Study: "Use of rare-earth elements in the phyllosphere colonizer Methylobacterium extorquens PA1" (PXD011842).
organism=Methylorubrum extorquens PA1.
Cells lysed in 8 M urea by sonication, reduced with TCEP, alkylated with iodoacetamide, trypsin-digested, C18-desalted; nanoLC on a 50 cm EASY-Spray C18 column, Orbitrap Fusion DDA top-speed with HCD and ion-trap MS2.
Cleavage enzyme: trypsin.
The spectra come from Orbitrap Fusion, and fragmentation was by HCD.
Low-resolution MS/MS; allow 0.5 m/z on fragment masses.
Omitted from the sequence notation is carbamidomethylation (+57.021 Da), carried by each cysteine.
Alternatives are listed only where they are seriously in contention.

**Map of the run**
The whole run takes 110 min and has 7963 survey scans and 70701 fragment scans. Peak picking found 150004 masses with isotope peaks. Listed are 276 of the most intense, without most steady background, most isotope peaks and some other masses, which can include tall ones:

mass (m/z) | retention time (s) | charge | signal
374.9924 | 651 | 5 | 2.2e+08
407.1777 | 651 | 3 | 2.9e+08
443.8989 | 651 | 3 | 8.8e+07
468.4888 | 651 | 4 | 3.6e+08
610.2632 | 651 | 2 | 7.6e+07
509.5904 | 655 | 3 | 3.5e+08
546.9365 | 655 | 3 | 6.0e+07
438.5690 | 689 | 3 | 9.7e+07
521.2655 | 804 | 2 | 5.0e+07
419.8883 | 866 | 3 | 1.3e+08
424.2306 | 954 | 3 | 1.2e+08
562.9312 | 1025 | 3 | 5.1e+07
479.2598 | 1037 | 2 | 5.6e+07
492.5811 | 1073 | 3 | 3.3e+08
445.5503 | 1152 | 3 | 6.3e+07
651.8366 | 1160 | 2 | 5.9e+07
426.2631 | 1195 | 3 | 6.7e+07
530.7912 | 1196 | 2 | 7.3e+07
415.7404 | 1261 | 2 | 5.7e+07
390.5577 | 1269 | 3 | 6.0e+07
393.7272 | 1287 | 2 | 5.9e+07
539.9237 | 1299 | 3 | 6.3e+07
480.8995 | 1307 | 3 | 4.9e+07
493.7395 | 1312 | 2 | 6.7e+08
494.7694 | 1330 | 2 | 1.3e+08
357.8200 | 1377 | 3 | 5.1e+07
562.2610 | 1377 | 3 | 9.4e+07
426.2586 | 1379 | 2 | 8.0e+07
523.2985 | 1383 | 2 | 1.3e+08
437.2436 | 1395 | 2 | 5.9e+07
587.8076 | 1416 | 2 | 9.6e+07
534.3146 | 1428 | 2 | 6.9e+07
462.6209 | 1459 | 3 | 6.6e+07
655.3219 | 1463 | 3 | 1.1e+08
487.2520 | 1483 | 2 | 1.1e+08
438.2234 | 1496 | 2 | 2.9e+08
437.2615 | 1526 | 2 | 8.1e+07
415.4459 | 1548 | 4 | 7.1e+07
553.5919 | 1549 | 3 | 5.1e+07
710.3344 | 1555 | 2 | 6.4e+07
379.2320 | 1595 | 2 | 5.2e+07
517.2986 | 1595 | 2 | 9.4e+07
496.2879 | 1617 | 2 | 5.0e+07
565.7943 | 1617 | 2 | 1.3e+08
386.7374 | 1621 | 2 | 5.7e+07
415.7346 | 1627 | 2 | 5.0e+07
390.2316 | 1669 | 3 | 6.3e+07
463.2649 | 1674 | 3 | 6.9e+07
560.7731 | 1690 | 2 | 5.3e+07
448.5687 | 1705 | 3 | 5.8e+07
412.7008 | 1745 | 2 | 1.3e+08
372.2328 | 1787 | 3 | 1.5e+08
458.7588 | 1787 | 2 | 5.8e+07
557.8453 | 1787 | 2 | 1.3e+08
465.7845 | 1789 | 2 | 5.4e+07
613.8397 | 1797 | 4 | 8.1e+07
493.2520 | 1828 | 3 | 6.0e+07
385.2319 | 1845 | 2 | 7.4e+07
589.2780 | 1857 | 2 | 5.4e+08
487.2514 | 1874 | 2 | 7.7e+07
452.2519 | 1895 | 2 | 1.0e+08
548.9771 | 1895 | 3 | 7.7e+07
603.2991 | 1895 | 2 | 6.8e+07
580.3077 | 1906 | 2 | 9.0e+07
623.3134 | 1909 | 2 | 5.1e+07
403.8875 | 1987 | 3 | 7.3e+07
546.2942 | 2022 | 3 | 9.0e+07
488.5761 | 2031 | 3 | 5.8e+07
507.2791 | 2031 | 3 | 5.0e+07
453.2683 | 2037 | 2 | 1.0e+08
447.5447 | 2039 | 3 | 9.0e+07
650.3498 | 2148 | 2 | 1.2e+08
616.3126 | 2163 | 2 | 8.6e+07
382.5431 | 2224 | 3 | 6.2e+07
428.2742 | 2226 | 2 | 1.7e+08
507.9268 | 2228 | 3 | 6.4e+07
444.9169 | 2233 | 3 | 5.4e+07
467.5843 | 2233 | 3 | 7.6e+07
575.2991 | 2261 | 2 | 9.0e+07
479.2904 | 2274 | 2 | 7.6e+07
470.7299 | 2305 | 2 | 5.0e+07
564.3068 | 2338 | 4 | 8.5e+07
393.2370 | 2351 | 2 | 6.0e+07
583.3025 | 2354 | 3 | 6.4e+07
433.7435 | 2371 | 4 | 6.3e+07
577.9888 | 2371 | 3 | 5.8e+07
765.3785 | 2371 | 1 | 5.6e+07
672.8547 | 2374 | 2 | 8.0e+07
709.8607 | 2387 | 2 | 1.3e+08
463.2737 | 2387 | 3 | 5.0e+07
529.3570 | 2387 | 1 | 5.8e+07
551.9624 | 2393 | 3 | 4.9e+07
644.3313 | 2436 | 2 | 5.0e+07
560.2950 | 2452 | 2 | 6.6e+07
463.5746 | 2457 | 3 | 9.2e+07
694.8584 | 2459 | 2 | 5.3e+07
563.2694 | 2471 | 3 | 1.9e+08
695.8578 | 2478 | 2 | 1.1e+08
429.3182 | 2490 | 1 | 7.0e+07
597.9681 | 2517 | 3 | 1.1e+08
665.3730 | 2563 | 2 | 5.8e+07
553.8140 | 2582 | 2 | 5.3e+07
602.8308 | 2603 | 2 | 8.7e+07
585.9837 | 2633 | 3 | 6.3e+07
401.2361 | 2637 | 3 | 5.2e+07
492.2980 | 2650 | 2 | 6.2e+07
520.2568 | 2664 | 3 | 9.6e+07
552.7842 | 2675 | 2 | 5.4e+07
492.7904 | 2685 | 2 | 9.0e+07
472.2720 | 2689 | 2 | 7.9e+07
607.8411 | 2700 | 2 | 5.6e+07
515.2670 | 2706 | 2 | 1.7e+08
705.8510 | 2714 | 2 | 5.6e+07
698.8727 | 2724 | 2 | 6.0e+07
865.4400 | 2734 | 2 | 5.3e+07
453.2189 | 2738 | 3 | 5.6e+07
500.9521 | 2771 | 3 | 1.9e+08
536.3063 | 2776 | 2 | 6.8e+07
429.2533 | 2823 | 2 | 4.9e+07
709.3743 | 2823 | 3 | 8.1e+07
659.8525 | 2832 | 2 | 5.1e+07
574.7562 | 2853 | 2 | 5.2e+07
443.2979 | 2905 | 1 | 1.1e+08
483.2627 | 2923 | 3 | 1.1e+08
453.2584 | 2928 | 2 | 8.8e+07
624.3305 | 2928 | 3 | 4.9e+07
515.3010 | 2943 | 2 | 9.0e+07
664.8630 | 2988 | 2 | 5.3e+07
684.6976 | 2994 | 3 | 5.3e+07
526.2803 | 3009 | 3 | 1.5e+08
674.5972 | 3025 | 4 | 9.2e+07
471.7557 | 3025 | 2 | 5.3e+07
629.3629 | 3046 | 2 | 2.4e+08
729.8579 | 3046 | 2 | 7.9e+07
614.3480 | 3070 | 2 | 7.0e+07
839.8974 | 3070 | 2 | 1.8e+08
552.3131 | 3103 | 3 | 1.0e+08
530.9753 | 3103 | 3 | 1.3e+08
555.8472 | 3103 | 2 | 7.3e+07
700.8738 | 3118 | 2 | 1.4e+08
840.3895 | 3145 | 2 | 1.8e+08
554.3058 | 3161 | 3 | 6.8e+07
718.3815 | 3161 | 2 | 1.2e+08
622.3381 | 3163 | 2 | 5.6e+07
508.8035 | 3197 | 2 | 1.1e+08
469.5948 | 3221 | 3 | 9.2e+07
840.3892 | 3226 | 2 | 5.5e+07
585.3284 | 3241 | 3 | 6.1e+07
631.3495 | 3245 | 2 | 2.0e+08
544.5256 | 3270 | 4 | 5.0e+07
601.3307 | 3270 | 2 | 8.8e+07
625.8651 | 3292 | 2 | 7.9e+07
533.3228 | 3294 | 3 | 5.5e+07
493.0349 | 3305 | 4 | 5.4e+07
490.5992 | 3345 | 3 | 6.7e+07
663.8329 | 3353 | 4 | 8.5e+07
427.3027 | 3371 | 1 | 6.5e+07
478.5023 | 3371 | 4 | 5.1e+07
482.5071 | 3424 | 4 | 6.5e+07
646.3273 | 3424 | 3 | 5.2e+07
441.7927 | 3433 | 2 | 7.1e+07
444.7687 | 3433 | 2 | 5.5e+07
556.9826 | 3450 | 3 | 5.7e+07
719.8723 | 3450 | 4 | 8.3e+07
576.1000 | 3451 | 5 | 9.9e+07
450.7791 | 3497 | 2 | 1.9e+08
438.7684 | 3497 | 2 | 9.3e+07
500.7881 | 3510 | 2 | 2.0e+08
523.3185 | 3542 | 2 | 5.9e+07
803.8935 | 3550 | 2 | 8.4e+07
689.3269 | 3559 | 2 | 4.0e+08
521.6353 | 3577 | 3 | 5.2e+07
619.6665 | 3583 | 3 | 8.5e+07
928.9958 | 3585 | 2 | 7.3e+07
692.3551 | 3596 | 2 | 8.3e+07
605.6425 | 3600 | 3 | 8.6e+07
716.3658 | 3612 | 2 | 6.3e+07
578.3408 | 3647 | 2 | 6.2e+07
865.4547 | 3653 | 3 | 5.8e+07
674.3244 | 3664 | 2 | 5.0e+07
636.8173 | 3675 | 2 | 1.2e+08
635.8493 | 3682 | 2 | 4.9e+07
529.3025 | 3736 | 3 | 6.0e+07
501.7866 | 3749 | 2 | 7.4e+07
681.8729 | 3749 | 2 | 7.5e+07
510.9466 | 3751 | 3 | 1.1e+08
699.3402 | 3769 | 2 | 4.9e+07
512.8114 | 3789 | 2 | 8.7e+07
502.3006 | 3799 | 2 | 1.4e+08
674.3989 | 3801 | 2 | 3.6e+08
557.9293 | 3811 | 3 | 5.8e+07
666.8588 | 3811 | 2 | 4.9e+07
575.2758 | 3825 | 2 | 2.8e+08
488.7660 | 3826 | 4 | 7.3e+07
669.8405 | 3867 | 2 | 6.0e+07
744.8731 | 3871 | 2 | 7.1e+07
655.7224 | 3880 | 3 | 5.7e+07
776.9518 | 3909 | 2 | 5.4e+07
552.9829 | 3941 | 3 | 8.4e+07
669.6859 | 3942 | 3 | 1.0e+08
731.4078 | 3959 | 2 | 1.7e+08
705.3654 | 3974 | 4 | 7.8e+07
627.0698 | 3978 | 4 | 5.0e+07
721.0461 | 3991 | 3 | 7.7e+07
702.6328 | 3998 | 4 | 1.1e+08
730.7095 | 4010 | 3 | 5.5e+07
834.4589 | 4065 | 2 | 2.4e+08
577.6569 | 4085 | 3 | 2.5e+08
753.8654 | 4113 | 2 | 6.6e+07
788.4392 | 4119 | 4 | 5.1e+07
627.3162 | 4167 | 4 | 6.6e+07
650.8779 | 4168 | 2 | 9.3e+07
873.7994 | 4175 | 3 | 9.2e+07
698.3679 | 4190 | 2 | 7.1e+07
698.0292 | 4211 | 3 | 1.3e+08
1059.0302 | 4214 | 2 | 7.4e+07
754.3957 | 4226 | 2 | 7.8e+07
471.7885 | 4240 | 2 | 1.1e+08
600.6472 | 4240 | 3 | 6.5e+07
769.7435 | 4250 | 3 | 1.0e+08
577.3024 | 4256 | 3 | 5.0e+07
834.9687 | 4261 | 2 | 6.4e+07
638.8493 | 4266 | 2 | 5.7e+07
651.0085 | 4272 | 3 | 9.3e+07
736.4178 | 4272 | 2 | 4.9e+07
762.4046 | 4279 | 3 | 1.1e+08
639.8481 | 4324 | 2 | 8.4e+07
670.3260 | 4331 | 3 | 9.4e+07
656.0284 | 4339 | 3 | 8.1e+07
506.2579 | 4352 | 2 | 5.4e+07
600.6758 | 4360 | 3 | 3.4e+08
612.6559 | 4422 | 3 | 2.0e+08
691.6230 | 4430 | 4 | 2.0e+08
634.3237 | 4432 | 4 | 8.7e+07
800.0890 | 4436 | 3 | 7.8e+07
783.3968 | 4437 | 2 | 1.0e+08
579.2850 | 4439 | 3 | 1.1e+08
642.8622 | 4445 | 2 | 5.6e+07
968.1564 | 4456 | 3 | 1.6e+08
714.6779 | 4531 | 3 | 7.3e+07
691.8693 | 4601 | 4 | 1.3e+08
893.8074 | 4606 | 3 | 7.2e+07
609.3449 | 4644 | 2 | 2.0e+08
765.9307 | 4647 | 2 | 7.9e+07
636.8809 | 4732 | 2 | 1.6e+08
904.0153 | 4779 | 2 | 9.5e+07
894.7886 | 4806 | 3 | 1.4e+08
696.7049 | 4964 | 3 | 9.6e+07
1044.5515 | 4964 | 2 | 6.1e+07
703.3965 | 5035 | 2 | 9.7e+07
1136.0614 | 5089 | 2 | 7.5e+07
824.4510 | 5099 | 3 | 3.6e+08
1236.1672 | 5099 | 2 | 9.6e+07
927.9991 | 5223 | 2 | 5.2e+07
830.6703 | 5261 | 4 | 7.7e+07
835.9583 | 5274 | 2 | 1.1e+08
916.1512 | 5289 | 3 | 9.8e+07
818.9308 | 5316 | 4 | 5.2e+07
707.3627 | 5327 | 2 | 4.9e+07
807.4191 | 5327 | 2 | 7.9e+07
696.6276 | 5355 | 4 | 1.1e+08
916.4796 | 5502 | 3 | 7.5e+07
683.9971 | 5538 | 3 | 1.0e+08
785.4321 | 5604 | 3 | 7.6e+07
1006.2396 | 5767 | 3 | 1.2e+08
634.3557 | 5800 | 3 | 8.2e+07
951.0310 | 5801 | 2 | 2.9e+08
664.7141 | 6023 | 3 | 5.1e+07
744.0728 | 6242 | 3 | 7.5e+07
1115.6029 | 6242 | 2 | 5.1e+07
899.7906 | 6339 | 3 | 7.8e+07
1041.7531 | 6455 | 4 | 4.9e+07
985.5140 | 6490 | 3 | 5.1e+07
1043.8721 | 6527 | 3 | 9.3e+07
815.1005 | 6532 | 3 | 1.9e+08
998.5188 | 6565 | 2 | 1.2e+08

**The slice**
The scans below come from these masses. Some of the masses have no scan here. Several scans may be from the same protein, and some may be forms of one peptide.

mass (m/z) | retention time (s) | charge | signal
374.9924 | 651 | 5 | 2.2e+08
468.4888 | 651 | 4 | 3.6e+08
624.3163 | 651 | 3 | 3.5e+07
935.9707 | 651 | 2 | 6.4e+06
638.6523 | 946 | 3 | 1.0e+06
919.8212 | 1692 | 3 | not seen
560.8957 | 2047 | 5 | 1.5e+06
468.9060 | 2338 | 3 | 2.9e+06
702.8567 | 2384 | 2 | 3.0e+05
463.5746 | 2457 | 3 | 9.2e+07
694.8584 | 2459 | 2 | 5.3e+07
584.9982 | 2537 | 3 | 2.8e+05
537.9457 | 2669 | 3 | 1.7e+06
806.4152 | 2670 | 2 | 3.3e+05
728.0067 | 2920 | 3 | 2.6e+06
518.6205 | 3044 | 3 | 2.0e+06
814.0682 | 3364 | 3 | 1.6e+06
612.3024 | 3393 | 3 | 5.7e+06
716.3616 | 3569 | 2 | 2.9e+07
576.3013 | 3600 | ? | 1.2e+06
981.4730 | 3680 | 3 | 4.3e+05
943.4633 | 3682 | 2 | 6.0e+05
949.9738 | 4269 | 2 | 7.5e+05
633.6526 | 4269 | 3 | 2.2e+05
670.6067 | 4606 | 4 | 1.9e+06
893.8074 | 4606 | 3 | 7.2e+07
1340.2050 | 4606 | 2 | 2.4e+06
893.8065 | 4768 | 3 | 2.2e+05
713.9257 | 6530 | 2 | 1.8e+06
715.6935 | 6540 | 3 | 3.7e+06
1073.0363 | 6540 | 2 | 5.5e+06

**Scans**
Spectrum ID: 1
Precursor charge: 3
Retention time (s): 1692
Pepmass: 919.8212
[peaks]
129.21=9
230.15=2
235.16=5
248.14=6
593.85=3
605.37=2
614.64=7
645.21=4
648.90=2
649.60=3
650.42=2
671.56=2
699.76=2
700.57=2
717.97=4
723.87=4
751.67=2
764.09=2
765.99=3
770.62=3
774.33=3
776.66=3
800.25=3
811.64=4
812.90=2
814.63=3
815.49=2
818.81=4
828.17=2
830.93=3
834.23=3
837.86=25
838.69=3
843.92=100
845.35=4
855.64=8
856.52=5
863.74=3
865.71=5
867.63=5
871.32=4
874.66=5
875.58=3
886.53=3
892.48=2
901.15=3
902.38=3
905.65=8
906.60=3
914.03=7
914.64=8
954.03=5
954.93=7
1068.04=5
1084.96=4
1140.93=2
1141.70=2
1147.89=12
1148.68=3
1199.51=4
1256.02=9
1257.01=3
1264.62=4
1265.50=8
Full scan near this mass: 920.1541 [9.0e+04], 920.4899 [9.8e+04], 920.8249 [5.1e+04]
Matches: {"TKPHCNIGTIGHVDHGKTSLTAAITK": 0.90}
From: Elongation factor Tu (tuf, A0AAX3WDS1, Methylorubrum extorquens)
What each peak is: 129.21 = y1-H2O, 248.14 = y2, 765.99 = b14++, 843.92 = y24+++, 905.65 = y9, 906.60 = y9 iso1, 954.03 = y19++, 1147.89 = y22++, 1256.02 = b24++ or y24-H2O++, 1264.62 = y24++

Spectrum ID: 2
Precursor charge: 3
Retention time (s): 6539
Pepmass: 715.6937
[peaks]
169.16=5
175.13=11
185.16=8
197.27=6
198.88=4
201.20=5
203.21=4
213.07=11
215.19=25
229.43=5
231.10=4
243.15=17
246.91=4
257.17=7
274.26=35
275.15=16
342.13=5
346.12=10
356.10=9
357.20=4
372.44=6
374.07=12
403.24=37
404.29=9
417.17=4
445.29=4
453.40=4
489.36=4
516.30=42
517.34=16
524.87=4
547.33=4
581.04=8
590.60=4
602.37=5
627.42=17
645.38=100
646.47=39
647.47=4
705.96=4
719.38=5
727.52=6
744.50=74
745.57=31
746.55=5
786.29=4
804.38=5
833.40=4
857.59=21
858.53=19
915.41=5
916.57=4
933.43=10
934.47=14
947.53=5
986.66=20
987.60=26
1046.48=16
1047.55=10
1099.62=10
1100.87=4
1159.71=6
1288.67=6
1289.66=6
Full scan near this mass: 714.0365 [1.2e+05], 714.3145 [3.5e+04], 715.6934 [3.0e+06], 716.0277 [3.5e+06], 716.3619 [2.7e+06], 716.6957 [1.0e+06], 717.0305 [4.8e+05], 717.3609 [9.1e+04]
Matches: {"VDMVDDEELLELVELEVR": 0.99}
From: Elongation factor Tu (tuf, A0AAX3WDS1, Methylorubrum extorquens)
What each peak is: 175.13 = y1, 215.19 = b2, 257.17 = y2-NH3, 274.26 = y2, 346.12 = b3, 403.24 = y3, 404.29 = y3 iso1, 445.29 = b4, 516.30 = y4, 517.34 = y4 iso1, 627.42 = y5-H2O, 645.38 = y5, 646.47 = y5 iso1, 744.50 = y6, 745.57 = y6 iso1, 786.29 = b7-H2O, 804.38 = b7, 857.59 = y7, 915.41 = b8-H2O, 916.57 = b8-H2O iso1, 933.43 = b8, 986.66 = y8, 1046.48 = b9, 1047.55 = b9 iso1, 1099.62 = y9, 1159.71 = b10, 1288.67 = b11

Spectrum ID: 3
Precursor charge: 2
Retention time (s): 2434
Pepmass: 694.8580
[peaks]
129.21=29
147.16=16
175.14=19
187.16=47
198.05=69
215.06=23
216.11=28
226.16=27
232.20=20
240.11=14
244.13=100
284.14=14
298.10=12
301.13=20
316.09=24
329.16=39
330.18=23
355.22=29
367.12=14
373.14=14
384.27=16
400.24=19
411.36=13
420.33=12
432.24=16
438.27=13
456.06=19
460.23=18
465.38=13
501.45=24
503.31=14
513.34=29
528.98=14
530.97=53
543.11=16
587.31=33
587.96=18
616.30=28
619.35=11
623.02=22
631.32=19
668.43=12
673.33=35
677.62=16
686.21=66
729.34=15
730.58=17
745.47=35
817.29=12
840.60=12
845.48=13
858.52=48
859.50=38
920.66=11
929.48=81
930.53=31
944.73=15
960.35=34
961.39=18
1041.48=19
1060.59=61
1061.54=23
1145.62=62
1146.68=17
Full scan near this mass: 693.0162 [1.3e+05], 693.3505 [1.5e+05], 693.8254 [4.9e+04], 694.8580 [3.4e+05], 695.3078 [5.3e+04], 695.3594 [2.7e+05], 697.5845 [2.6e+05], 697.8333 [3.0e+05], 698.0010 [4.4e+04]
Matches: {"GSALMALEDKEPK": 0.99}
From: Elongation factor Tu (tuf, A0AAX3WDS1, Methylorubrum extorquens)
What each peak is: 147.16 = y1, 198.05 = b3-H2O, 216.11 = b3, 226.16 = y2-H2O, 244.13 = y2, 301.13 = a4, 329.16 = b4, 355.22 = y3-H2O, 373.14 = y3, 432.24 = a5, 460.23 = b5, 465.38 = y8++, 501.45 = y4, 503.31 = a6, 513.34 = b6-H2O, 530.97 = y9++, 587.31 = y10++, 616.30 = y5, 623.02 = y11++, 686.21 = parent-H2O++, 745.47 = y6, 858.52 = y7, 929.48 = y8, 930.53 = y8 iso1, 1060.59 = y9, 1061.54 = y9 iso1, 1145.62 = b11, 1146.68 = b11 iso1

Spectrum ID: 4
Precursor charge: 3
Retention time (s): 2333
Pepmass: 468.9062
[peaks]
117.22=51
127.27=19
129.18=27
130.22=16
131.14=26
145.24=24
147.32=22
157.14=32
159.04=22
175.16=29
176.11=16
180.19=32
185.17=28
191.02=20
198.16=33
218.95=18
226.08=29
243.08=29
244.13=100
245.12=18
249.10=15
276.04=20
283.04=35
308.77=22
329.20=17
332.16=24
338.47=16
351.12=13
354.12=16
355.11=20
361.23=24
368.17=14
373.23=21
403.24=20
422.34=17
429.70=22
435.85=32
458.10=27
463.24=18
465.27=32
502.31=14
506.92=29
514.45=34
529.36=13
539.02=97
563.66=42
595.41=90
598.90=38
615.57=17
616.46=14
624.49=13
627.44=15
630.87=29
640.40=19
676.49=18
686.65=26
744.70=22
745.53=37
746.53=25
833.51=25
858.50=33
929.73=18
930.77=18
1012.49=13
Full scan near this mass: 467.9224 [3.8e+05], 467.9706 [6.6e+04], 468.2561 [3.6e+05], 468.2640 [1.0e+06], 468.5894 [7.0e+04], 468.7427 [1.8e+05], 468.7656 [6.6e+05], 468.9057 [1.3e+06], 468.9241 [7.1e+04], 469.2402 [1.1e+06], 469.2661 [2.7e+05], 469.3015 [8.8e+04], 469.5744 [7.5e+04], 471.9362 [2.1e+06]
Relative to scan 3, the neutral mass is about 16.00 Da heavier. Recurring here: scan 3's b4, y1, y2, y6, y7 and y8++. Shifted by that mass, divided by the ion's charge: scan 3's y9++ to 539.02, y10++ to 595.41, y11++ to 630.87.
Matches: {"GSALM(+15.99)ALEDKEPK": 0.99}
From: Elongation factor Tu (tuf, A0AAX3WDS1, Methylorubrum extorquens)
What each peak is: 117.22 = a2, 129.18 = y1-H2O, 145.24 = b2, 147.32 = y1, 198.16 = b3-H2O, 244.13 = y2, 308.77 = y5++, 329.20 = b4, 373.23 = y3 or y6++, 429.70 = y7++, 463.24 = parent-H2O+++, 465.27 = y8++, 539.02 = y9++, 595.41 = y10++, 630.87 = y11++, 745.53 = y6, 858.50 = y7

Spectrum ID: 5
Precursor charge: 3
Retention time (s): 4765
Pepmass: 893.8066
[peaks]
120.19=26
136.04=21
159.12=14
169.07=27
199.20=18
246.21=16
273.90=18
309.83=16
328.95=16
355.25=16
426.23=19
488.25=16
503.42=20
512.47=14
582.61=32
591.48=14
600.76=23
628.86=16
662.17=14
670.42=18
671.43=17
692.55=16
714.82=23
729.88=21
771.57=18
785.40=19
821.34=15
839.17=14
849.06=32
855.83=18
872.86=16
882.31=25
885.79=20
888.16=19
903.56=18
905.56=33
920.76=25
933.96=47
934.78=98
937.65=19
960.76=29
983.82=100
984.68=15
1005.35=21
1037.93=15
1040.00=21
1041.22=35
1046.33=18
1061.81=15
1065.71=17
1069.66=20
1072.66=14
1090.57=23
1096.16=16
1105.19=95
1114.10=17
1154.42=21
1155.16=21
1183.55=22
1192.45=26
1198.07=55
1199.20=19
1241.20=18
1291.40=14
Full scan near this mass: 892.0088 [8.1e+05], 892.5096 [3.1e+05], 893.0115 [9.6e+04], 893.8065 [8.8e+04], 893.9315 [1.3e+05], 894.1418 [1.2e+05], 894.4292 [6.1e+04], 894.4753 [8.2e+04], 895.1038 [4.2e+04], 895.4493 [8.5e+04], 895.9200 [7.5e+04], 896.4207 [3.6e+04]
Matches: {"VGESVEIVGIRPTTTTTVTGVEMFR": 0.99}
From: Elongation factor Tu (tuf, A0AAX3WDS1, Methylorubrum extorquens)
What each peak is: 582.61 = y4, 714.82 = b7, 821.34 = b16++, 849.06 = y15++, 888.16 = parent-H2O+++, 905.56 = y16++, 920.76 = y8-H2O, 933.96 = y17++, 983.82 = b10 or y18++, 1040.00 = y9, 1154.42 = y21++, 1198.07 = y22++

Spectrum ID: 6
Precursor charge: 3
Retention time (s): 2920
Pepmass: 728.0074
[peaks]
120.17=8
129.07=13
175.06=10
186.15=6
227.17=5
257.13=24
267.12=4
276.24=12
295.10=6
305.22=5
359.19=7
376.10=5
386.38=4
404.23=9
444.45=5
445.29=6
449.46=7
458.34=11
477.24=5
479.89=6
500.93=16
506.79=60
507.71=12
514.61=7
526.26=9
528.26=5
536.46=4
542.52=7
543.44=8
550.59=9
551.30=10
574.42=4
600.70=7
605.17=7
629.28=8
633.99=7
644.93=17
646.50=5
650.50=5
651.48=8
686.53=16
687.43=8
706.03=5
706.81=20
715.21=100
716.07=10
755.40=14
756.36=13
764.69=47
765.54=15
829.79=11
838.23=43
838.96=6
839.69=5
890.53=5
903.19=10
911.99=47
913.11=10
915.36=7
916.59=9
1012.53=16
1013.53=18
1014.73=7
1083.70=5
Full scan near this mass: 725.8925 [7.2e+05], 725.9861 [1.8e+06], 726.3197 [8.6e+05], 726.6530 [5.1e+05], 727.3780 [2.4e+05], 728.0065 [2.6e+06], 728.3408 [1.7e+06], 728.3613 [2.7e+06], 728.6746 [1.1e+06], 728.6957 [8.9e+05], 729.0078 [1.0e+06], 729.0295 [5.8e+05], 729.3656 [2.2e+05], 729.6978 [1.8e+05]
Matches: {"FQKVPEDALAAPCGCYAER": 0.99}
From: Lipoprotein (KEC54_11535, A0AAX3WKP3, Methylorubrum extorquens)
What each peak is: 120.17 = immonium F, 175.06 = y1, 276.24 = b2, 386.38 = b3-H2O, 404.23 = b3, 458.34 = b8++ or y7++, 506.79 = y8++, 542.52 = y9++, 550.59 = b10++, 755.40 = y6, 1012.53 = y8, 1083.70 = y9

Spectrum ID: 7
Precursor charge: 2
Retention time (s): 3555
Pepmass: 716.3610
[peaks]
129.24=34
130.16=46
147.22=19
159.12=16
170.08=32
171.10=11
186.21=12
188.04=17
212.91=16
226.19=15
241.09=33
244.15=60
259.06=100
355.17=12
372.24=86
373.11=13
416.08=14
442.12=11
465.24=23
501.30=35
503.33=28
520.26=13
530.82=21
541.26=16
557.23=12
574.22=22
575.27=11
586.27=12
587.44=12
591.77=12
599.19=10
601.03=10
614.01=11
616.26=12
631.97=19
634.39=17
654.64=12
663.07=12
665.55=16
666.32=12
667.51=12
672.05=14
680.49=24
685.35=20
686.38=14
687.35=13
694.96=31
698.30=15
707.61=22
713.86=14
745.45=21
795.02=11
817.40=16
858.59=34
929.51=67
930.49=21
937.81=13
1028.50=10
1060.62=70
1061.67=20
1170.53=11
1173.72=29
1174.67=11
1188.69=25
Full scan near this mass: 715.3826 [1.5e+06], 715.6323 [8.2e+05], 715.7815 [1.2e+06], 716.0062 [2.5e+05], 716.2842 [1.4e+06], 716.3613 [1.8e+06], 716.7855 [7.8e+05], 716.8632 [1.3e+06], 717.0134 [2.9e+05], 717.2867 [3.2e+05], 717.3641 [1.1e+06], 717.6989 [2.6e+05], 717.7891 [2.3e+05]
Relative to scan 3, this peptide measures about 43.01 Da heavier. Shared peaks include that scan's y1, y2, y4, y5, y6, y7, y8 and y9. Moved by the same mass: scan 3's b3 to 259.06, b4 to 372.24, b5 to 503.33, b11 to 1188.69.
Matches: {"(+43.01)-GSALMALEDKEPK": 0.90}
From: Elongation factor Tu (tuf, A0AAX3WDS1, Methylorubrum extorquens)
What each peak is: 129.24 = y1-H2O, 130.16 = y1-NH3, 147.22 = y1, 170.08 = b2-H2O, 188.04 = b2, 226.19 = y2-H2O, 241.09 = b3-H2O, 244.15 = y2, 259.06 = b3, 355.17 = y3-H2O or b4-NH3, 372.24 = b4, 501.30 = y4, 503.33 = b5, 574.22 = b6, 616.26 = y5, 707.61 = parent-H2O++, 745.45 = y6, 858.59 = y7, 929.51 = y8, 930.49 = y8 iso1, 1060.62 = y9, 1061.67 = y9 iso1, 1170.53 = b11-H2O, 1173.72 = y10, 1174.67 = y10 iso1, 1188.69 = b11

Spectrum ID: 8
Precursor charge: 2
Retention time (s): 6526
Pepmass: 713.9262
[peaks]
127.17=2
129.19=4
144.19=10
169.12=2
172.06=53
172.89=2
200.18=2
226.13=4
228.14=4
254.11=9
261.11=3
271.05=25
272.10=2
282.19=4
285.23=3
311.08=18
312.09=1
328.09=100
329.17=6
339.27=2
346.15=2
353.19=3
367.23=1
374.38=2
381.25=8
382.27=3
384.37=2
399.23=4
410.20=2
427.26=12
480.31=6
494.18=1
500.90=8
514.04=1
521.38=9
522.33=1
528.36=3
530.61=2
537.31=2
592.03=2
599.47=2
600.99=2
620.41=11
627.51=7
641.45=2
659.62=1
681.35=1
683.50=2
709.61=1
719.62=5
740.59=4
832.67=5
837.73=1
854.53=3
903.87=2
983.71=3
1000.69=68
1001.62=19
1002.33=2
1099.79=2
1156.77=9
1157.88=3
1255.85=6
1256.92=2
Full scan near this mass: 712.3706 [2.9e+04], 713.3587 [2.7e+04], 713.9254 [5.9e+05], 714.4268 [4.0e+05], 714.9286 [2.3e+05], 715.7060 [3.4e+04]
Matches: {"(+43.01)-QVGVPALVVFLNK": 0.90}
From: Elongation factor Tu (tuf, A0AAX3WDS1, Methylorubrum extorquens)
What each peak is: 129.19 = y1-H2O, 144.19 = a1, 172.06 = b1, 254.11 = b2-NH3, 261.11 = y2, 271.05 = b2, 311.08 = b3-NH3, 328.09 = b3, 399.23 = a4, 410.20 = b4-NH3, 427.26 = b4, 500.90 = y9++, 521.38 = y4, 522.33 = y4 iso1, 620.41 = y5, 719.62 = y6, 832.67 = y7, 983.71 = y9-NH3, 1000.69 = y9, 1001.62 = y9 iso1, 1156.77 = y11, 1157.88 = y11 iso1, 1255.85 = y12, 1256.92 = y12 iso1

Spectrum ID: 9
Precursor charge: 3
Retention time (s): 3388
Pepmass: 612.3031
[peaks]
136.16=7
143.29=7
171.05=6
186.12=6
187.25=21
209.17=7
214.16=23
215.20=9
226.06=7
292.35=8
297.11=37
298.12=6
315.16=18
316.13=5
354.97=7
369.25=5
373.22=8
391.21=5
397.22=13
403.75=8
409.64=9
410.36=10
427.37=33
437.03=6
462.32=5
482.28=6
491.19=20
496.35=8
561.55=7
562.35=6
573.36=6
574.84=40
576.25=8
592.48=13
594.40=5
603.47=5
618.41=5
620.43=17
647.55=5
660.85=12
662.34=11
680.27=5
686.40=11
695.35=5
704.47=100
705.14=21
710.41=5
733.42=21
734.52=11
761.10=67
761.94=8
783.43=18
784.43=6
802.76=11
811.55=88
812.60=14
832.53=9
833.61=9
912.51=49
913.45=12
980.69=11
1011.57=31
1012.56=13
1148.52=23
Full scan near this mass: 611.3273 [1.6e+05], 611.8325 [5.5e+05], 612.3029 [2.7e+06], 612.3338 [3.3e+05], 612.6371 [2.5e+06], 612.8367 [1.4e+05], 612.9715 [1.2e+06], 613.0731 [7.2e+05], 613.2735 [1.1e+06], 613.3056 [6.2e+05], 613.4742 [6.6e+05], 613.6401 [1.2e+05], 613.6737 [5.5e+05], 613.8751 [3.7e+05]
Matches: {"(+43.01)-GITISTAHVEYETTNR": 0.80}
From: Elongation factor Tu (tuf, A0AAX3WDS1, Methylorubrum extorquens), if the peptide is right
What each peak is: 136.16 = immonium Y, 186.12 = a2, 214.16 = b2, 297.11 = b3-H2O, 315.16 = b3, 373.22 = y3-NH3, 403.75 = b8-H2O++, 410.36 = b4-H2O, 462.32 = b9++, 491.19 = y4, 574.84 = y9++, 620.43 = y5, 660.85 = y11++, 704.47 = y12++, 761.10 = y13++, 783.43 = y6, 784.43 = y6 iso1, 811.55 = y14++, 912.51 = y7, 913.45 = y7 iso1, 1011.57 = y8, 1012.56 = y8 iso1, 1148.52 = y9

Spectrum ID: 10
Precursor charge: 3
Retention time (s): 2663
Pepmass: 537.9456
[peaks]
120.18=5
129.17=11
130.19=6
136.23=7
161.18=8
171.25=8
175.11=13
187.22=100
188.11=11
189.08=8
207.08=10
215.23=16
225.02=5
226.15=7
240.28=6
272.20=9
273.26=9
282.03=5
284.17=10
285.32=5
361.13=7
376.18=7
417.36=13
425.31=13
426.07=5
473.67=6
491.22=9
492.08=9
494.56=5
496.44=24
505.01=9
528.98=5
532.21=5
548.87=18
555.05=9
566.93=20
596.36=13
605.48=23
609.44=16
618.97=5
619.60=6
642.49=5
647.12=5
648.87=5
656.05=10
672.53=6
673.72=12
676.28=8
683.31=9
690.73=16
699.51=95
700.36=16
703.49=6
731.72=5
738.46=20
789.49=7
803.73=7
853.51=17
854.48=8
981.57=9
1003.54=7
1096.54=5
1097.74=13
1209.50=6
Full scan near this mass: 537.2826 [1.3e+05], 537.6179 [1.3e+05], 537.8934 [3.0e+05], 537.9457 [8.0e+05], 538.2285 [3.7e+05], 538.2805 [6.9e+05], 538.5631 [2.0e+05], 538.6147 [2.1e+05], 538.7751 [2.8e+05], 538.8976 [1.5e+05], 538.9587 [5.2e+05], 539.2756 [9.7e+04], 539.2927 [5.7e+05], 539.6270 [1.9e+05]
Matches: {"TLSTLDKDEIASYR": 0.99}
From: Lipoprotein (KEC54_11535, A0AAX3WKP3, Methylorubrum extorquens)
What each peak is: 136.23 = immonium Y, 175.11 = y1, 187.22 = a2, 215.23 = b2, 284.17 = b3-H2O, 425.31 = y3, 491.22 = y8++, 496.44 = y4, 548.87 = y9++, 596.36 = y10-H2O++, 605.48 = y10++, 609.44 = y5, 656.05 = y11++, 699.51 = y12++, 738.46 = y6, 853.51 = y7, 854.48 = y7 iso1, 981.57 = y8, 1003.54 = b9, 1096.54 = y9

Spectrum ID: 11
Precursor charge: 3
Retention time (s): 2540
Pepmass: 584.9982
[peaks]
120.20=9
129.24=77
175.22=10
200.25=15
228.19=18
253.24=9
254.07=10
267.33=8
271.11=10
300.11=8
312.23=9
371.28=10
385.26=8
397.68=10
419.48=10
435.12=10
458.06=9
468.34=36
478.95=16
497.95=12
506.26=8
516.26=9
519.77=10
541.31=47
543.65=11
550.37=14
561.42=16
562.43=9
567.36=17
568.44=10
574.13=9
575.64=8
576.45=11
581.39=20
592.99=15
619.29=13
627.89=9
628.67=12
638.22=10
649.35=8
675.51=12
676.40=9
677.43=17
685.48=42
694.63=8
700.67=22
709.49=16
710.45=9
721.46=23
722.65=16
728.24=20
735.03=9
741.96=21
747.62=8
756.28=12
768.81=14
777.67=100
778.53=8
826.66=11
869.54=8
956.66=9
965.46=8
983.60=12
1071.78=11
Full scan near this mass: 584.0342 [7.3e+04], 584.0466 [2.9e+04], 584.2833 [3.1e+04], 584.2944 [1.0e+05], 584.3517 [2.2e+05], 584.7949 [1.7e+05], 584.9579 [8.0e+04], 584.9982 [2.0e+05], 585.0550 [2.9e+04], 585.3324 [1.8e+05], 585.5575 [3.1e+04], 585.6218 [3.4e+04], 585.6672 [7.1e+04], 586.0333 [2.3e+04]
Matches: {"AKALNALDSCKLPRPV": 0.99}
From: Lipoprotein (KEC54_11535, A0AAX3WKP3, Methylorubrum extorquens)
What each peak is: 200.25 = b2, 253.24 = b3-H2O, 271.11 = b3, 371.28 = y3, 419.48 = y11+++, 468.34 = y4, 478.95 = y8++, 541.31 = a6, 581.39 = y5, 592.99 = y10++, 628.67 = y11++, 685.48 = y12++, 709.49 = y6, 710.45 = y6 iso1, 741.96 = y13++, 777.67 = y14++, 869.54 = y7, 956.66 = y8, 1071.78 = y9

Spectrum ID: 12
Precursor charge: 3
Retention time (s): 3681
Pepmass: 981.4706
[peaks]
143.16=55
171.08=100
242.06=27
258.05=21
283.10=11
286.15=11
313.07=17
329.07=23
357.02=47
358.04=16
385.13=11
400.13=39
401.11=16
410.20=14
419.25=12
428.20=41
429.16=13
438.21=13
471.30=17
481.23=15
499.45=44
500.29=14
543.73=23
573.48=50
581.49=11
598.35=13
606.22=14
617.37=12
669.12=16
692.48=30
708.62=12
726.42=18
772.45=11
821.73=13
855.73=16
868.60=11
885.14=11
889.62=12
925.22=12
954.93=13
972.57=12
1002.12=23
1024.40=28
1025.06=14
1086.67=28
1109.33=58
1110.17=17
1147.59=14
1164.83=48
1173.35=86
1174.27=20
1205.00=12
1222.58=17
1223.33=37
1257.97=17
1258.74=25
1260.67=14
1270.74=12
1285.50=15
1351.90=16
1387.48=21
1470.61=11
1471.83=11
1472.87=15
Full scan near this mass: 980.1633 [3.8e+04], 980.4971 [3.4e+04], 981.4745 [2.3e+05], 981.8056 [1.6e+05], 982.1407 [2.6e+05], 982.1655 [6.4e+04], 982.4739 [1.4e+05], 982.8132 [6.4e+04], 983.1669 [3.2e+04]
Matches: {"AVADAAVQAVSCTIDSPAEPTGEEPGKGKS": 0.90}
From: DUF1254 domain-containing protein (TK0001_5278, A0A2N9AX06, Methylorubrum extorquens)
What each peak is: 143.16 = a2, 171.08 = b2, 242.06 = b3, 357.02 = b4, 358.04 = b4 iso1, 410.20 = b5-H2O, 419.25 = y4, 428.20 = b5, 429.16 = b5 iso1, 471.30 = a6, 481.23 = b6-H2O, 499.45 = b6, 500.29 = b6 iso1, 573.48 = y6, 598.35 = b7, 692.48 = y14++, 726.42 = b8, 1024.40 = y20++, 1086.67 = y11, 1109.33 = y22++, 1173.35 = y23++, 1222.58 = y24++, 1257.97 = y25++, 1470.61 = y15, 1472.87 = b15

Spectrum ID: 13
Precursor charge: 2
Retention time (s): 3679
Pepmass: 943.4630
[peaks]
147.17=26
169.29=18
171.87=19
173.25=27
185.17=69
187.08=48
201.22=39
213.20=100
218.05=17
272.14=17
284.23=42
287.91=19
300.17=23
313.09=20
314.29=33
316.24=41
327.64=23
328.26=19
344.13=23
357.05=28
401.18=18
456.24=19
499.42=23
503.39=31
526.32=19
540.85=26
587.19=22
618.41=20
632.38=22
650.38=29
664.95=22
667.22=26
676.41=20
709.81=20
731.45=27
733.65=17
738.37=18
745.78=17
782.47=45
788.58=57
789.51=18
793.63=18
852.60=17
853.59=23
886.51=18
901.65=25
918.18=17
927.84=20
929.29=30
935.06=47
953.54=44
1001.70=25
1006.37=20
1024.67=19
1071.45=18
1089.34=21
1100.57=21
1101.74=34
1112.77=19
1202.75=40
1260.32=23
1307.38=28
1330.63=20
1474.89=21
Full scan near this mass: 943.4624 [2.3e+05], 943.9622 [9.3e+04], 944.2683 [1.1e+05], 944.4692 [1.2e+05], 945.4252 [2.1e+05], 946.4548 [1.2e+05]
Matches: {"VLAESGGATFTAYDQIDK": 0.99}
From: Elongation factor Tu (tuf, A0AAX3WDS1, Methylorubrum extorquens)
What each peak is: 147.17 = y1, 185.17 = a2, 213.20 = b2, 284.23 = b3, 503.39 = y4, 618.41 = y5, 852.60 = y7, 953.54 = y8, 1100.57 = y9

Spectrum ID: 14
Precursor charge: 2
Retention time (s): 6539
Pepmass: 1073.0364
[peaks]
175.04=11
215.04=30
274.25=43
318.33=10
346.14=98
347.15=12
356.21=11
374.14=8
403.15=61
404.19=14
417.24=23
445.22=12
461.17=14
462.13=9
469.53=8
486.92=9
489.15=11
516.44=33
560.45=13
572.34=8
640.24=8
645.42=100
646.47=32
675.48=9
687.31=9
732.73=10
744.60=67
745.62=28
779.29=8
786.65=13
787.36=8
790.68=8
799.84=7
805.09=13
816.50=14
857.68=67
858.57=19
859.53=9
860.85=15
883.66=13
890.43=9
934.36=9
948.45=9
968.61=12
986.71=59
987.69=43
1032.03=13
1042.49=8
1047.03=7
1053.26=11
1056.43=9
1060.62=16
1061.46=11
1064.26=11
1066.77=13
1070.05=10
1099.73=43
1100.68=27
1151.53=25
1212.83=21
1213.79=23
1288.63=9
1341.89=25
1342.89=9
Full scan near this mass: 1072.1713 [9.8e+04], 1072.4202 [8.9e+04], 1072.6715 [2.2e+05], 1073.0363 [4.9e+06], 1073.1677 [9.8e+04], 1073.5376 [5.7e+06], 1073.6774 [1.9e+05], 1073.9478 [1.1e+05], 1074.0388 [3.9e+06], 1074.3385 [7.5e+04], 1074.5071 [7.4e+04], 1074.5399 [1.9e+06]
The same neutral mass as scan 2, at another charge and at about the same time. The peaks in common include scan 2's y2, y3, y4, y5, y6, y7, y8 and y9.
Matches: {"VDMVDDEELLELVELEVR": 0.99}
From: Elongation factor Tu (tuf, A0AAX3WDS1, Methylorubrum extorquens)
What each peak is: 175.04 = y1, 215.04 = b2, 274.25 = y2, 318.33 = a3, 346.14 = b3, 403.15 = y3, 404.19 = y3 iso1, 417.24 = a4, 445.22 = b4, 516.44 = y4, 560.45 = b5, 645.42 = y5, 646.47 = y5 iso1, 675.48 = b6, 744.60 = y6, 745.62 = y6 iso1, 857.68 = y7, 858.57 = y7 iso1, 968.61 = y8-H2O, 986.71 = y8, 987.69 = y8 iso1, 1064.26 = parent-H2O++, 1099.73 = y9, 1100.68 = y9 iso1, 1212.83 = y10, 1288.63 = b11, 1341.89 = y11, 1342.89 = y11 iso1

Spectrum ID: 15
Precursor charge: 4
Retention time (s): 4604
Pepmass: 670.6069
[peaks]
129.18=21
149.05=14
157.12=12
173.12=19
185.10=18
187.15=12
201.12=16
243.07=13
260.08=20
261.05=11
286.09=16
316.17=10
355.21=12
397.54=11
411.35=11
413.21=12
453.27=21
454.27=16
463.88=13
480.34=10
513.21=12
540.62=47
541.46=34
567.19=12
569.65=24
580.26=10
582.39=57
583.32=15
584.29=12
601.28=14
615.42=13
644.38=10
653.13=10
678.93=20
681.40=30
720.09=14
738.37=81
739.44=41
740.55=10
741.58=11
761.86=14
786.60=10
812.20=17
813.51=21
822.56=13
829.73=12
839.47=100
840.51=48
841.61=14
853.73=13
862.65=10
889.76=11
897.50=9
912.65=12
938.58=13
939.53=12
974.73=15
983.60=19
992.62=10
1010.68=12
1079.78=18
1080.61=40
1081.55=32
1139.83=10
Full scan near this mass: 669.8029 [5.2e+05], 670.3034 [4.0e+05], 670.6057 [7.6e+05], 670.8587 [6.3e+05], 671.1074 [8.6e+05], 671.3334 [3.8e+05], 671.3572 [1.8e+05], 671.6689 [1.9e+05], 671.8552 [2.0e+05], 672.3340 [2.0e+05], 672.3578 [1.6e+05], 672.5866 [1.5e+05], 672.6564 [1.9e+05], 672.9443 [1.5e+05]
Matches: {"VGESVEIVGIRPTTTTTVTGVEMFR": 0.99}
From: Elongation factor Tu (tuf, A0AAX3WDS1, Methylorubrum extorquens)
What each peak is: 129.18 = a2, 157.12 = b2, 355.21 = b4-H2O, 453.27 = y3, 582.39 = y4, 601.28 = b6, 681.40 = y5, 720.09 = b14++, 738.37 = y6, 739.44 = y6 iso1, 812.20 = b16-H2O++, 813.51 = b8, 839.47 = y7, 840.51 = y7 iso1, 862.65 = b17-H2O++, 938.58 = y8, 974.73 = y18-H2O++, 983.60 = b10 or y18++, 1139.83 = b11

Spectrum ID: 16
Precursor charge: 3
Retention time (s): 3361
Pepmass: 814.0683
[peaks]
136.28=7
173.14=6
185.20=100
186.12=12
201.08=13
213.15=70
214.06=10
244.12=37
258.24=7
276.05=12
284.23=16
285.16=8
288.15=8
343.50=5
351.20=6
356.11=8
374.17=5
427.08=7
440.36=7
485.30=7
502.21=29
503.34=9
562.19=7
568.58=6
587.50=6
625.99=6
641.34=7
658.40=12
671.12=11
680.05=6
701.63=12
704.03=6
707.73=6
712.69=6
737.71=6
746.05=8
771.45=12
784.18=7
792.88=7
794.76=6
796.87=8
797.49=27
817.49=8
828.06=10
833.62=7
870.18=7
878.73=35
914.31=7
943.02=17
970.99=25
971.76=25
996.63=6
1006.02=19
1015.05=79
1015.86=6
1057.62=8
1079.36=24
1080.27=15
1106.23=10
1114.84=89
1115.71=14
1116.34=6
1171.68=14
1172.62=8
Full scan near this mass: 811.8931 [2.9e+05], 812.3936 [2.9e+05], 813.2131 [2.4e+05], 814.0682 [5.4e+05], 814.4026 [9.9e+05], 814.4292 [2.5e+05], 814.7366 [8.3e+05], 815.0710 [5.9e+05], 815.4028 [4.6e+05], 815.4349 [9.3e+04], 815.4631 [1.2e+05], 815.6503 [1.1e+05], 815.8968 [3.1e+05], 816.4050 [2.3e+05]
Compared with scan 13, the neutral mass is about 554.27 Da heavier. Recurring here: that scan's b2 and b3. Shifted by that mass: that scan's y4 to 1057.62 (y9 here).
Matches: {"VLAESGGATFTAYDQIDKAPEEK": 0.99}
From: Elongation factor Tu (tuf, A0AAX3WDS1, Methylorubrum extorquens)
What each peak is: 185.20 = a2, 213.15 = b2, 276.05 = y2, 284.23 = b3, 351.20 = y6++, 485.30 = y4-NH3, 502.21 = y4, 503.34 = y4 iso1, 625.99 = b13-H2O++, 704.03 = y12++, 828.06 = y14++, 878.73 = y15++, 970.99 = y18++, 1057.62 = y9, 1079.36 = y20++, 1114.84 = y21++

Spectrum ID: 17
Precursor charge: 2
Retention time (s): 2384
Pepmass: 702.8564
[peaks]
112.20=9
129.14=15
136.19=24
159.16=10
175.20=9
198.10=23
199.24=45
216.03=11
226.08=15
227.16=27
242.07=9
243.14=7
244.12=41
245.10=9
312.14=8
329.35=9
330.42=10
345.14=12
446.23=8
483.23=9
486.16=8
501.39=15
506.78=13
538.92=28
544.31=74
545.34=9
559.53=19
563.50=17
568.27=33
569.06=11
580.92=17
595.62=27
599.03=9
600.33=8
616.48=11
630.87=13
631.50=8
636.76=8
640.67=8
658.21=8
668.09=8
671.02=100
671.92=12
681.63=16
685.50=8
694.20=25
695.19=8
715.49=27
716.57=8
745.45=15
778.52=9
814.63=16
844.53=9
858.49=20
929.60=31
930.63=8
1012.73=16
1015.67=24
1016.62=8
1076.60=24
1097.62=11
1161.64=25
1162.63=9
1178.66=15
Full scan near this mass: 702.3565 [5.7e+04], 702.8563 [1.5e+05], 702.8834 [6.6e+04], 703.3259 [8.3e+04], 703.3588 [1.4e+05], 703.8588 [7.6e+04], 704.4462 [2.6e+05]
Same neutral mass as scan 4, in a different charge state. Recurring here: that scan's b4, y2, y6, y7, y9++, y10++ and y11++.
Matches: {"GSALM(+15.99)ALEDKEPK": 0.99}
From: Elongation factor Tu (tuf, A0AAX3WDS1, Methylorubrum extorquens)
What each peak is: 129.14 = y1-H2O, 198.10 = b3-H2O, 216.03 = b3, 244.12 = y2, 312.14 = b4-NH3, 329.35 = b4, 501.39 = y4, 538.92 = y9++, 595.62 = y10++, 616.48 = y5, 630.87 = y11++, 694.20 = parent-H2O++, 745.45 = y6, 858.49 = y7, 929.60 = y8, 930.63 = y8 iso1, 1076.60 = y9, 1161.64 = b11, 1162.63 = b11 iso1

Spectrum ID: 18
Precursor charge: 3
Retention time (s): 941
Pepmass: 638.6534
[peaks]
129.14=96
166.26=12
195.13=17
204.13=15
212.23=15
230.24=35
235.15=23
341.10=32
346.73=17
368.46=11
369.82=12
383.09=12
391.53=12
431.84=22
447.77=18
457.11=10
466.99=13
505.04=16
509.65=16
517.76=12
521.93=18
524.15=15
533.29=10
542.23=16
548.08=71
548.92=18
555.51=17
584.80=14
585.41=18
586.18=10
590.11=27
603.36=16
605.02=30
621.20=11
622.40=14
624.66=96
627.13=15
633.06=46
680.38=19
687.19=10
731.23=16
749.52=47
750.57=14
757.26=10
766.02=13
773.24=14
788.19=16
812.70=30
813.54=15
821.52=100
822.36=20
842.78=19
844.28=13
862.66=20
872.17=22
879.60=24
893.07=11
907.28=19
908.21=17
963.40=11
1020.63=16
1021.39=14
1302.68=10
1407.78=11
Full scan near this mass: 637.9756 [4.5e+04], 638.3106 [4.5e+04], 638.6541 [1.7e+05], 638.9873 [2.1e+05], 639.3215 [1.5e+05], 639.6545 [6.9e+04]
Matches: {"(+43.01)-TKPHCNIGTIGHVDHGK": 0.65, "TK(+43.01)PHCNIGTIGHVDHGK": 0.15}
From: Elongation factor Tu (tuf, A0AAX3WDS1, Methylorubrum extorquens), if the peptide is right
What each peak is, assuming the first: 129.14 = y1-H2O, 204.13 = y2, 341.10 = y3 or y10+++, 391.53 = b6++, 431.84 = y8++, 447.77 = b7++, 548.08 = y15+++, 555.51 = y5, 624.66 = y12++, 633.06 = parent-H2O+++, 680.38 = b12++, 749.52 = y7, 750.57 = y7 iso1, 773.24 = y14++, 812.70 = y15-H2O++, 821.52 = y15++, 862.66 = y8, 1020.63 = y10, 1407.78 = y13

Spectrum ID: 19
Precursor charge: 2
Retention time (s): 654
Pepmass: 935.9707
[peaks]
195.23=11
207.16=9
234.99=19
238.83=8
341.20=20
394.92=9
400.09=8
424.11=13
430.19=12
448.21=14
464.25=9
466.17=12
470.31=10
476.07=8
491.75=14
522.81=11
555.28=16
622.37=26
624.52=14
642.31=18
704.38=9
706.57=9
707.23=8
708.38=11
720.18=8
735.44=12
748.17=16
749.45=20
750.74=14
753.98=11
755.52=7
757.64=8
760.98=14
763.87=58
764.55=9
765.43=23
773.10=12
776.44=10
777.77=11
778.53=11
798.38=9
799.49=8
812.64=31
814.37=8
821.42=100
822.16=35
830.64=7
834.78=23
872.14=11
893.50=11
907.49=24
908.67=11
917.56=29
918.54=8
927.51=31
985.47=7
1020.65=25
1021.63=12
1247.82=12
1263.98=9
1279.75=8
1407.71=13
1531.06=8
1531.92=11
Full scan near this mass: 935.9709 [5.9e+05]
Matches: {"TKPHCNIGTIGHVDHGK": 0.99}
From: Elongation factor Tu (tuf, A0AAX3WDS1, Methylorubrum extorquens)
What each peak is: 341.20 = y3, 464.25 = b4, 555.28 = y5, 624.52 = y12++ or b5, 704.38 = y13++, 708.38 = b13++, 749.45 = y7, 763.87 = y14-H2O++, 773.10 = y14++, 812.64 = y15-H2O++, 821.42 = y15++, 1020.65 = y10, 1021.63 = y10 iso1, 1247.82 = y12, 1407.71 = y13

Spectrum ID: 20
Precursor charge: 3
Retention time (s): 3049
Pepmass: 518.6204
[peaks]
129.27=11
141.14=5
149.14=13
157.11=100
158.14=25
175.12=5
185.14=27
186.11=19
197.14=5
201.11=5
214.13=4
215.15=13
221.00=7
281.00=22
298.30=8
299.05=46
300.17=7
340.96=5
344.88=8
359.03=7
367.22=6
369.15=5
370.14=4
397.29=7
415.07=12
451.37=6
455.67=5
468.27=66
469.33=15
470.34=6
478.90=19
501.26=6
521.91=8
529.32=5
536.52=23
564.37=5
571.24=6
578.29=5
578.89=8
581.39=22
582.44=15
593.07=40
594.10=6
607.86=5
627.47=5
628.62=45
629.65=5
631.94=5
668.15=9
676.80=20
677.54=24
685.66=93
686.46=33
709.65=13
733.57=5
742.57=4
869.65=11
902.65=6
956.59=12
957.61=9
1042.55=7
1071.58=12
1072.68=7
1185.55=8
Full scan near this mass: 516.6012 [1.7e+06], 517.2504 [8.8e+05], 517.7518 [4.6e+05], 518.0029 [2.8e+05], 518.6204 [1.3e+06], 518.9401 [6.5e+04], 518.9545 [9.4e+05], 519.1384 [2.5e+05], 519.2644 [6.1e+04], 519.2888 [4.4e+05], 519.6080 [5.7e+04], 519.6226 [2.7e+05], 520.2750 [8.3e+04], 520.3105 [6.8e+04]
Against scan 11, the neutral mass is about 199.13 Da lighter. Shared peaks include that scan's y5, y7, y8, y8++, y9, y10++, y11++ and y12++.
Matches: {"ALNALDSCKLPRPV": 0.99}
From: Lipoprotein (KEC54_11535, A0AAX3WKP3, Methylorubrum extorquens)
What each peak is: 157.11 = a2, 185.14 = b2, 197.14 = y2-H2O, 215.15 = y2, 299.05 = b3, 468.27 = y4, 469.33 = y4 iso1, 478.90 = y8++, 536.52 = y9++, 564.37 = y5-NH3, 581.39 = y5, 593.07 = y10++, 628.62 = y11++, 685.66 = y12++, 709.65 = y6 or b13-H2O++, 869.65 = y7, 956.59 = y8, 957.61 = y8 iso1, 1071.58 = y9, 1072.68 = y9 iso1

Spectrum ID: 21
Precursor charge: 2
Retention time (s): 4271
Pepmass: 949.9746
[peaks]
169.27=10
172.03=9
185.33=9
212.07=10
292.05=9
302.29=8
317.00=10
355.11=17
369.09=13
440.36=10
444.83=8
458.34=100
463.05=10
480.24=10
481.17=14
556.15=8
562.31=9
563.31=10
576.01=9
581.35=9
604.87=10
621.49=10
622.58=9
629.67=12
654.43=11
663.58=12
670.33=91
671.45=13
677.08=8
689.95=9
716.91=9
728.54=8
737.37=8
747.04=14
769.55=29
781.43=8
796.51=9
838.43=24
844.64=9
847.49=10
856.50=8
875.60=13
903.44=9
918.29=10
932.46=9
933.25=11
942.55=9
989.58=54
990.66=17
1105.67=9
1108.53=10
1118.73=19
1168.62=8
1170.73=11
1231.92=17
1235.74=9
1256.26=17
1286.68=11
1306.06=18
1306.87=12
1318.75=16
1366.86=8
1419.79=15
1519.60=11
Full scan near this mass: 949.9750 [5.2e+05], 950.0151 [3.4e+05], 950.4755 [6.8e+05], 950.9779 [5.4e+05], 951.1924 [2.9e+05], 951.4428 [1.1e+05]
Matches: {"STQYTSLEGYVPDPTLK": 0.99}
From: Lipoprotein (KEC54_11535, A0AAX3WKP3, Methylorubrum extorquens)
What each peak is: 440.36 = y4-H2O, 458.34 = y4, 480.24 = b4, 563.31 = b5-H2O, 581.35 = b5, 670.33 = y6, 671.45 = y6 iso1, 769.55 = y7, 781.43 = b7, 932.46 = y8, 989.58 = y9, 990.66 = y9 iso1, 1118.73 = y10, 1318.75 = y12, 1419.79 = y13

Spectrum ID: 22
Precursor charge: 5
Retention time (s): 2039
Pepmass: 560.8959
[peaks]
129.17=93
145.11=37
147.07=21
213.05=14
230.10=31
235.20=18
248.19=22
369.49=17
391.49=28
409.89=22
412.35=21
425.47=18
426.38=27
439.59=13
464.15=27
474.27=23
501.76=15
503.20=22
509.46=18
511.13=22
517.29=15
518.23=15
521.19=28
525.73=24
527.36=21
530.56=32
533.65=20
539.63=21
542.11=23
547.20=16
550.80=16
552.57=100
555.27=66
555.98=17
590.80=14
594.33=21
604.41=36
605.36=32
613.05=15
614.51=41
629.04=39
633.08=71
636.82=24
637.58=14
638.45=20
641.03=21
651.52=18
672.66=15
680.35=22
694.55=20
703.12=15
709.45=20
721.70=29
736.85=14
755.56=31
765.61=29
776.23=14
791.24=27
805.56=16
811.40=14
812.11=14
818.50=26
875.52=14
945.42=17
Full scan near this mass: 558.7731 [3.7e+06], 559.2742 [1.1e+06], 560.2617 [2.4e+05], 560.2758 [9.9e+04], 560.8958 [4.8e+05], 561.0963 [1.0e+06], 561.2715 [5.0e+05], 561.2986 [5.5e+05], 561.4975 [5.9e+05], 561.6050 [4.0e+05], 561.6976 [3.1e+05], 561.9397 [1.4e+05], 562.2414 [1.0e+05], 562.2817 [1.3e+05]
Matches: no confident match

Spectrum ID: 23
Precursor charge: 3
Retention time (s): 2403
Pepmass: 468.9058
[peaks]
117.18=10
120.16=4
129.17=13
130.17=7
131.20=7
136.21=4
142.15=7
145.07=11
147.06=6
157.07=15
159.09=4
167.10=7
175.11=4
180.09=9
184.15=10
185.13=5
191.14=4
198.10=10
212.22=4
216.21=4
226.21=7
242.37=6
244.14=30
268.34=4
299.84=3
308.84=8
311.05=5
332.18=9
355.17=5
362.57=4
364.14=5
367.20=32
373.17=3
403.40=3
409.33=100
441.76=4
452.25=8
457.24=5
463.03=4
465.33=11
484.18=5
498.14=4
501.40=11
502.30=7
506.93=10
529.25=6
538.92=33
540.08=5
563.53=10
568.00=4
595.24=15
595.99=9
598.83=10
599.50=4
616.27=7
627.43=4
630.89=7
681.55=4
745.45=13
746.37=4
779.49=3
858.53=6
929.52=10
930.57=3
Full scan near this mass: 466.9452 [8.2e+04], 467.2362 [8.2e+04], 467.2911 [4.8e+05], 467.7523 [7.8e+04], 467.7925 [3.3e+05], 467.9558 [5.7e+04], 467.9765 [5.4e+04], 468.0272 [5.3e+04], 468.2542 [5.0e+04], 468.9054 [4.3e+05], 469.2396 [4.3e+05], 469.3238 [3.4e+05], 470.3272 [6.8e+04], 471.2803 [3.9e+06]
The same precursor as scan 4. The peaks in common include scan 4's y1, y2, y6, y7, y8++, y9++, y10++ and y11++.
Matches: {"GSALM(+15.99)ALEDKEPK": 0.99}
From: Elongation factor Tu (tuf, A0AAX3WDS1, Methylorubrum extorquens)
What each peak is: 117.18 = a2, 129.17 = y1-H2O, 145.07 = b2, 147.06 = y1, 198.10 = b3-H2O, 216.21 = b3, 226.21 = y2-H2O, 244.14 = y2, 355.17 = y3-H2O, 465.33 = y8++, 501.40 = y4, 538.92 = y9++, 595.24 = y10++, 616.27 = y5, 630.89 = y11++, 745.45 = y6, 746.37 = y6 iso1, 858.53 = y7, 929.52 = y8, 930.57 = y8 iso1

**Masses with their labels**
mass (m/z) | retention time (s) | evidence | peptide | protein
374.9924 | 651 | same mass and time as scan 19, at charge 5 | TKPHCNIGTIGHVDHGK | tuf
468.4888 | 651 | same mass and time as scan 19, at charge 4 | TKPHCNIGTIGHVDHGK | tuf
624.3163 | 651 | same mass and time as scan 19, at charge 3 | TKPHCNIGTIGHVDHGK | tuf
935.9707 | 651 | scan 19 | TKPHCNIGTIGHVDHGK | tuf
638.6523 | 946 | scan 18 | (+43.01)-TKPHCNIGTIGHVDHGK (uncertain) | tuf, if the peptide is right
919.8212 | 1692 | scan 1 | TKPHCNIGTIGHVDHGKTSLTAAITK | tuf
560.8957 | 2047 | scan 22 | unassigned | -
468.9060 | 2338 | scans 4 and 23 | GSALM(+15.99)ALEDKEPK | tuf
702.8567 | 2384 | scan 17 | GSALM(+15.99)ALEDKEPK | tuf
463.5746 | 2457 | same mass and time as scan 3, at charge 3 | GSALMALEDKEPK | tuf
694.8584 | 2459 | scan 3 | GSALMALEDKEPK | tuf
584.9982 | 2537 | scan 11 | AKALNALDSCKLPRPV | Lipoprotein (A0AAX3WKP3)
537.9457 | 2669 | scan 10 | TLSTLDKDEIASYR | Lipoprotein (A0AAX3WKP3)
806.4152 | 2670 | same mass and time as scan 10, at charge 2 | TLSTLDKDEIASYR | Lipoprotein (A0AAX3WKP3)
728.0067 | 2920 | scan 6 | FQKVPEDALAAPCGCYAER | Lipoprotein (A0AAX3WKP3)
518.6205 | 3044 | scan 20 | ALNALDSCKLPRPV | Lipoprotein (A0AAX3WKP3)
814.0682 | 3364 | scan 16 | VLAESGGATFTAYDQIDKAPEEK | tuf
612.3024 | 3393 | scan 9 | (+43.01)-GITISTAHVEYETTNR (uncertain) | tuf, if the peptide is right
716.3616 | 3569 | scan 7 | (+43.01)-GSALMALEDKEPK | tuf
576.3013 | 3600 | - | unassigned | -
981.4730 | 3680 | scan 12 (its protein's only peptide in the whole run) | AVADAAVQAVSCTIDSPAEPTGEEPGKGKS | DUF1254 domain-containing protein (A0A2N9AX06) (rests on one peptide)
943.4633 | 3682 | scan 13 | VLAESGGATFTAYDQIDK | tuf
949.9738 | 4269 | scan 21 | STQYTSLEGYVPDPTLK | Lipoprotein (A0AAX3WKP3)
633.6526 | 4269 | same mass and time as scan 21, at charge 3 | STQYTSLEGYVPDPTLK | Lipoprotein (A0AAX3WKP3)
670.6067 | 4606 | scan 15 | VGESVEIVGIRPTTTTTVTGVEMFR | tuf
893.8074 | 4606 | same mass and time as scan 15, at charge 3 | VGESVEIVGIRPTTTTTVTGVEMFR | tuf
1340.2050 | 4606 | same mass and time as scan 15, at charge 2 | VGESVEIVGIRPTTTTTVTGVEMFR | tuf
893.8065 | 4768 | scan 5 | VGESVEIVGIRPTTTTTVTGVEMFR | tuf
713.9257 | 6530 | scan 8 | (+43.01)-QVGVPALVVFLNK | tuf
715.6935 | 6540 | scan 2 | VDMVDDEELLELVELEVR | tuf
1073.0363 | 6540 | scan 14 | VDMVDDEELLELVELEVR | tuf

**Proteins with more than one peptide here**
- Scans 1, 2, 3, 4, 5, 7, 8, 13, 14, 15, 16, 17, 19 and 23: 8 peptides of Elongation factor Tu (tuf, A0AAX3WDS1, Methylorubrum extorquens). These scans cover residues 9-57, 125-155, 173-185 and 241-265 of its 396 residues. Scans 9 and 18 may belong here too.
- Scans 6, 10, 11, 20 and 21: 5 peptides of Lipoprotein (KEC54_11535, A0AAX3WKP3, Methylorubrum extorquens). These scans cover residues 30-46, 68-100 and 111-126 of its 126 residues.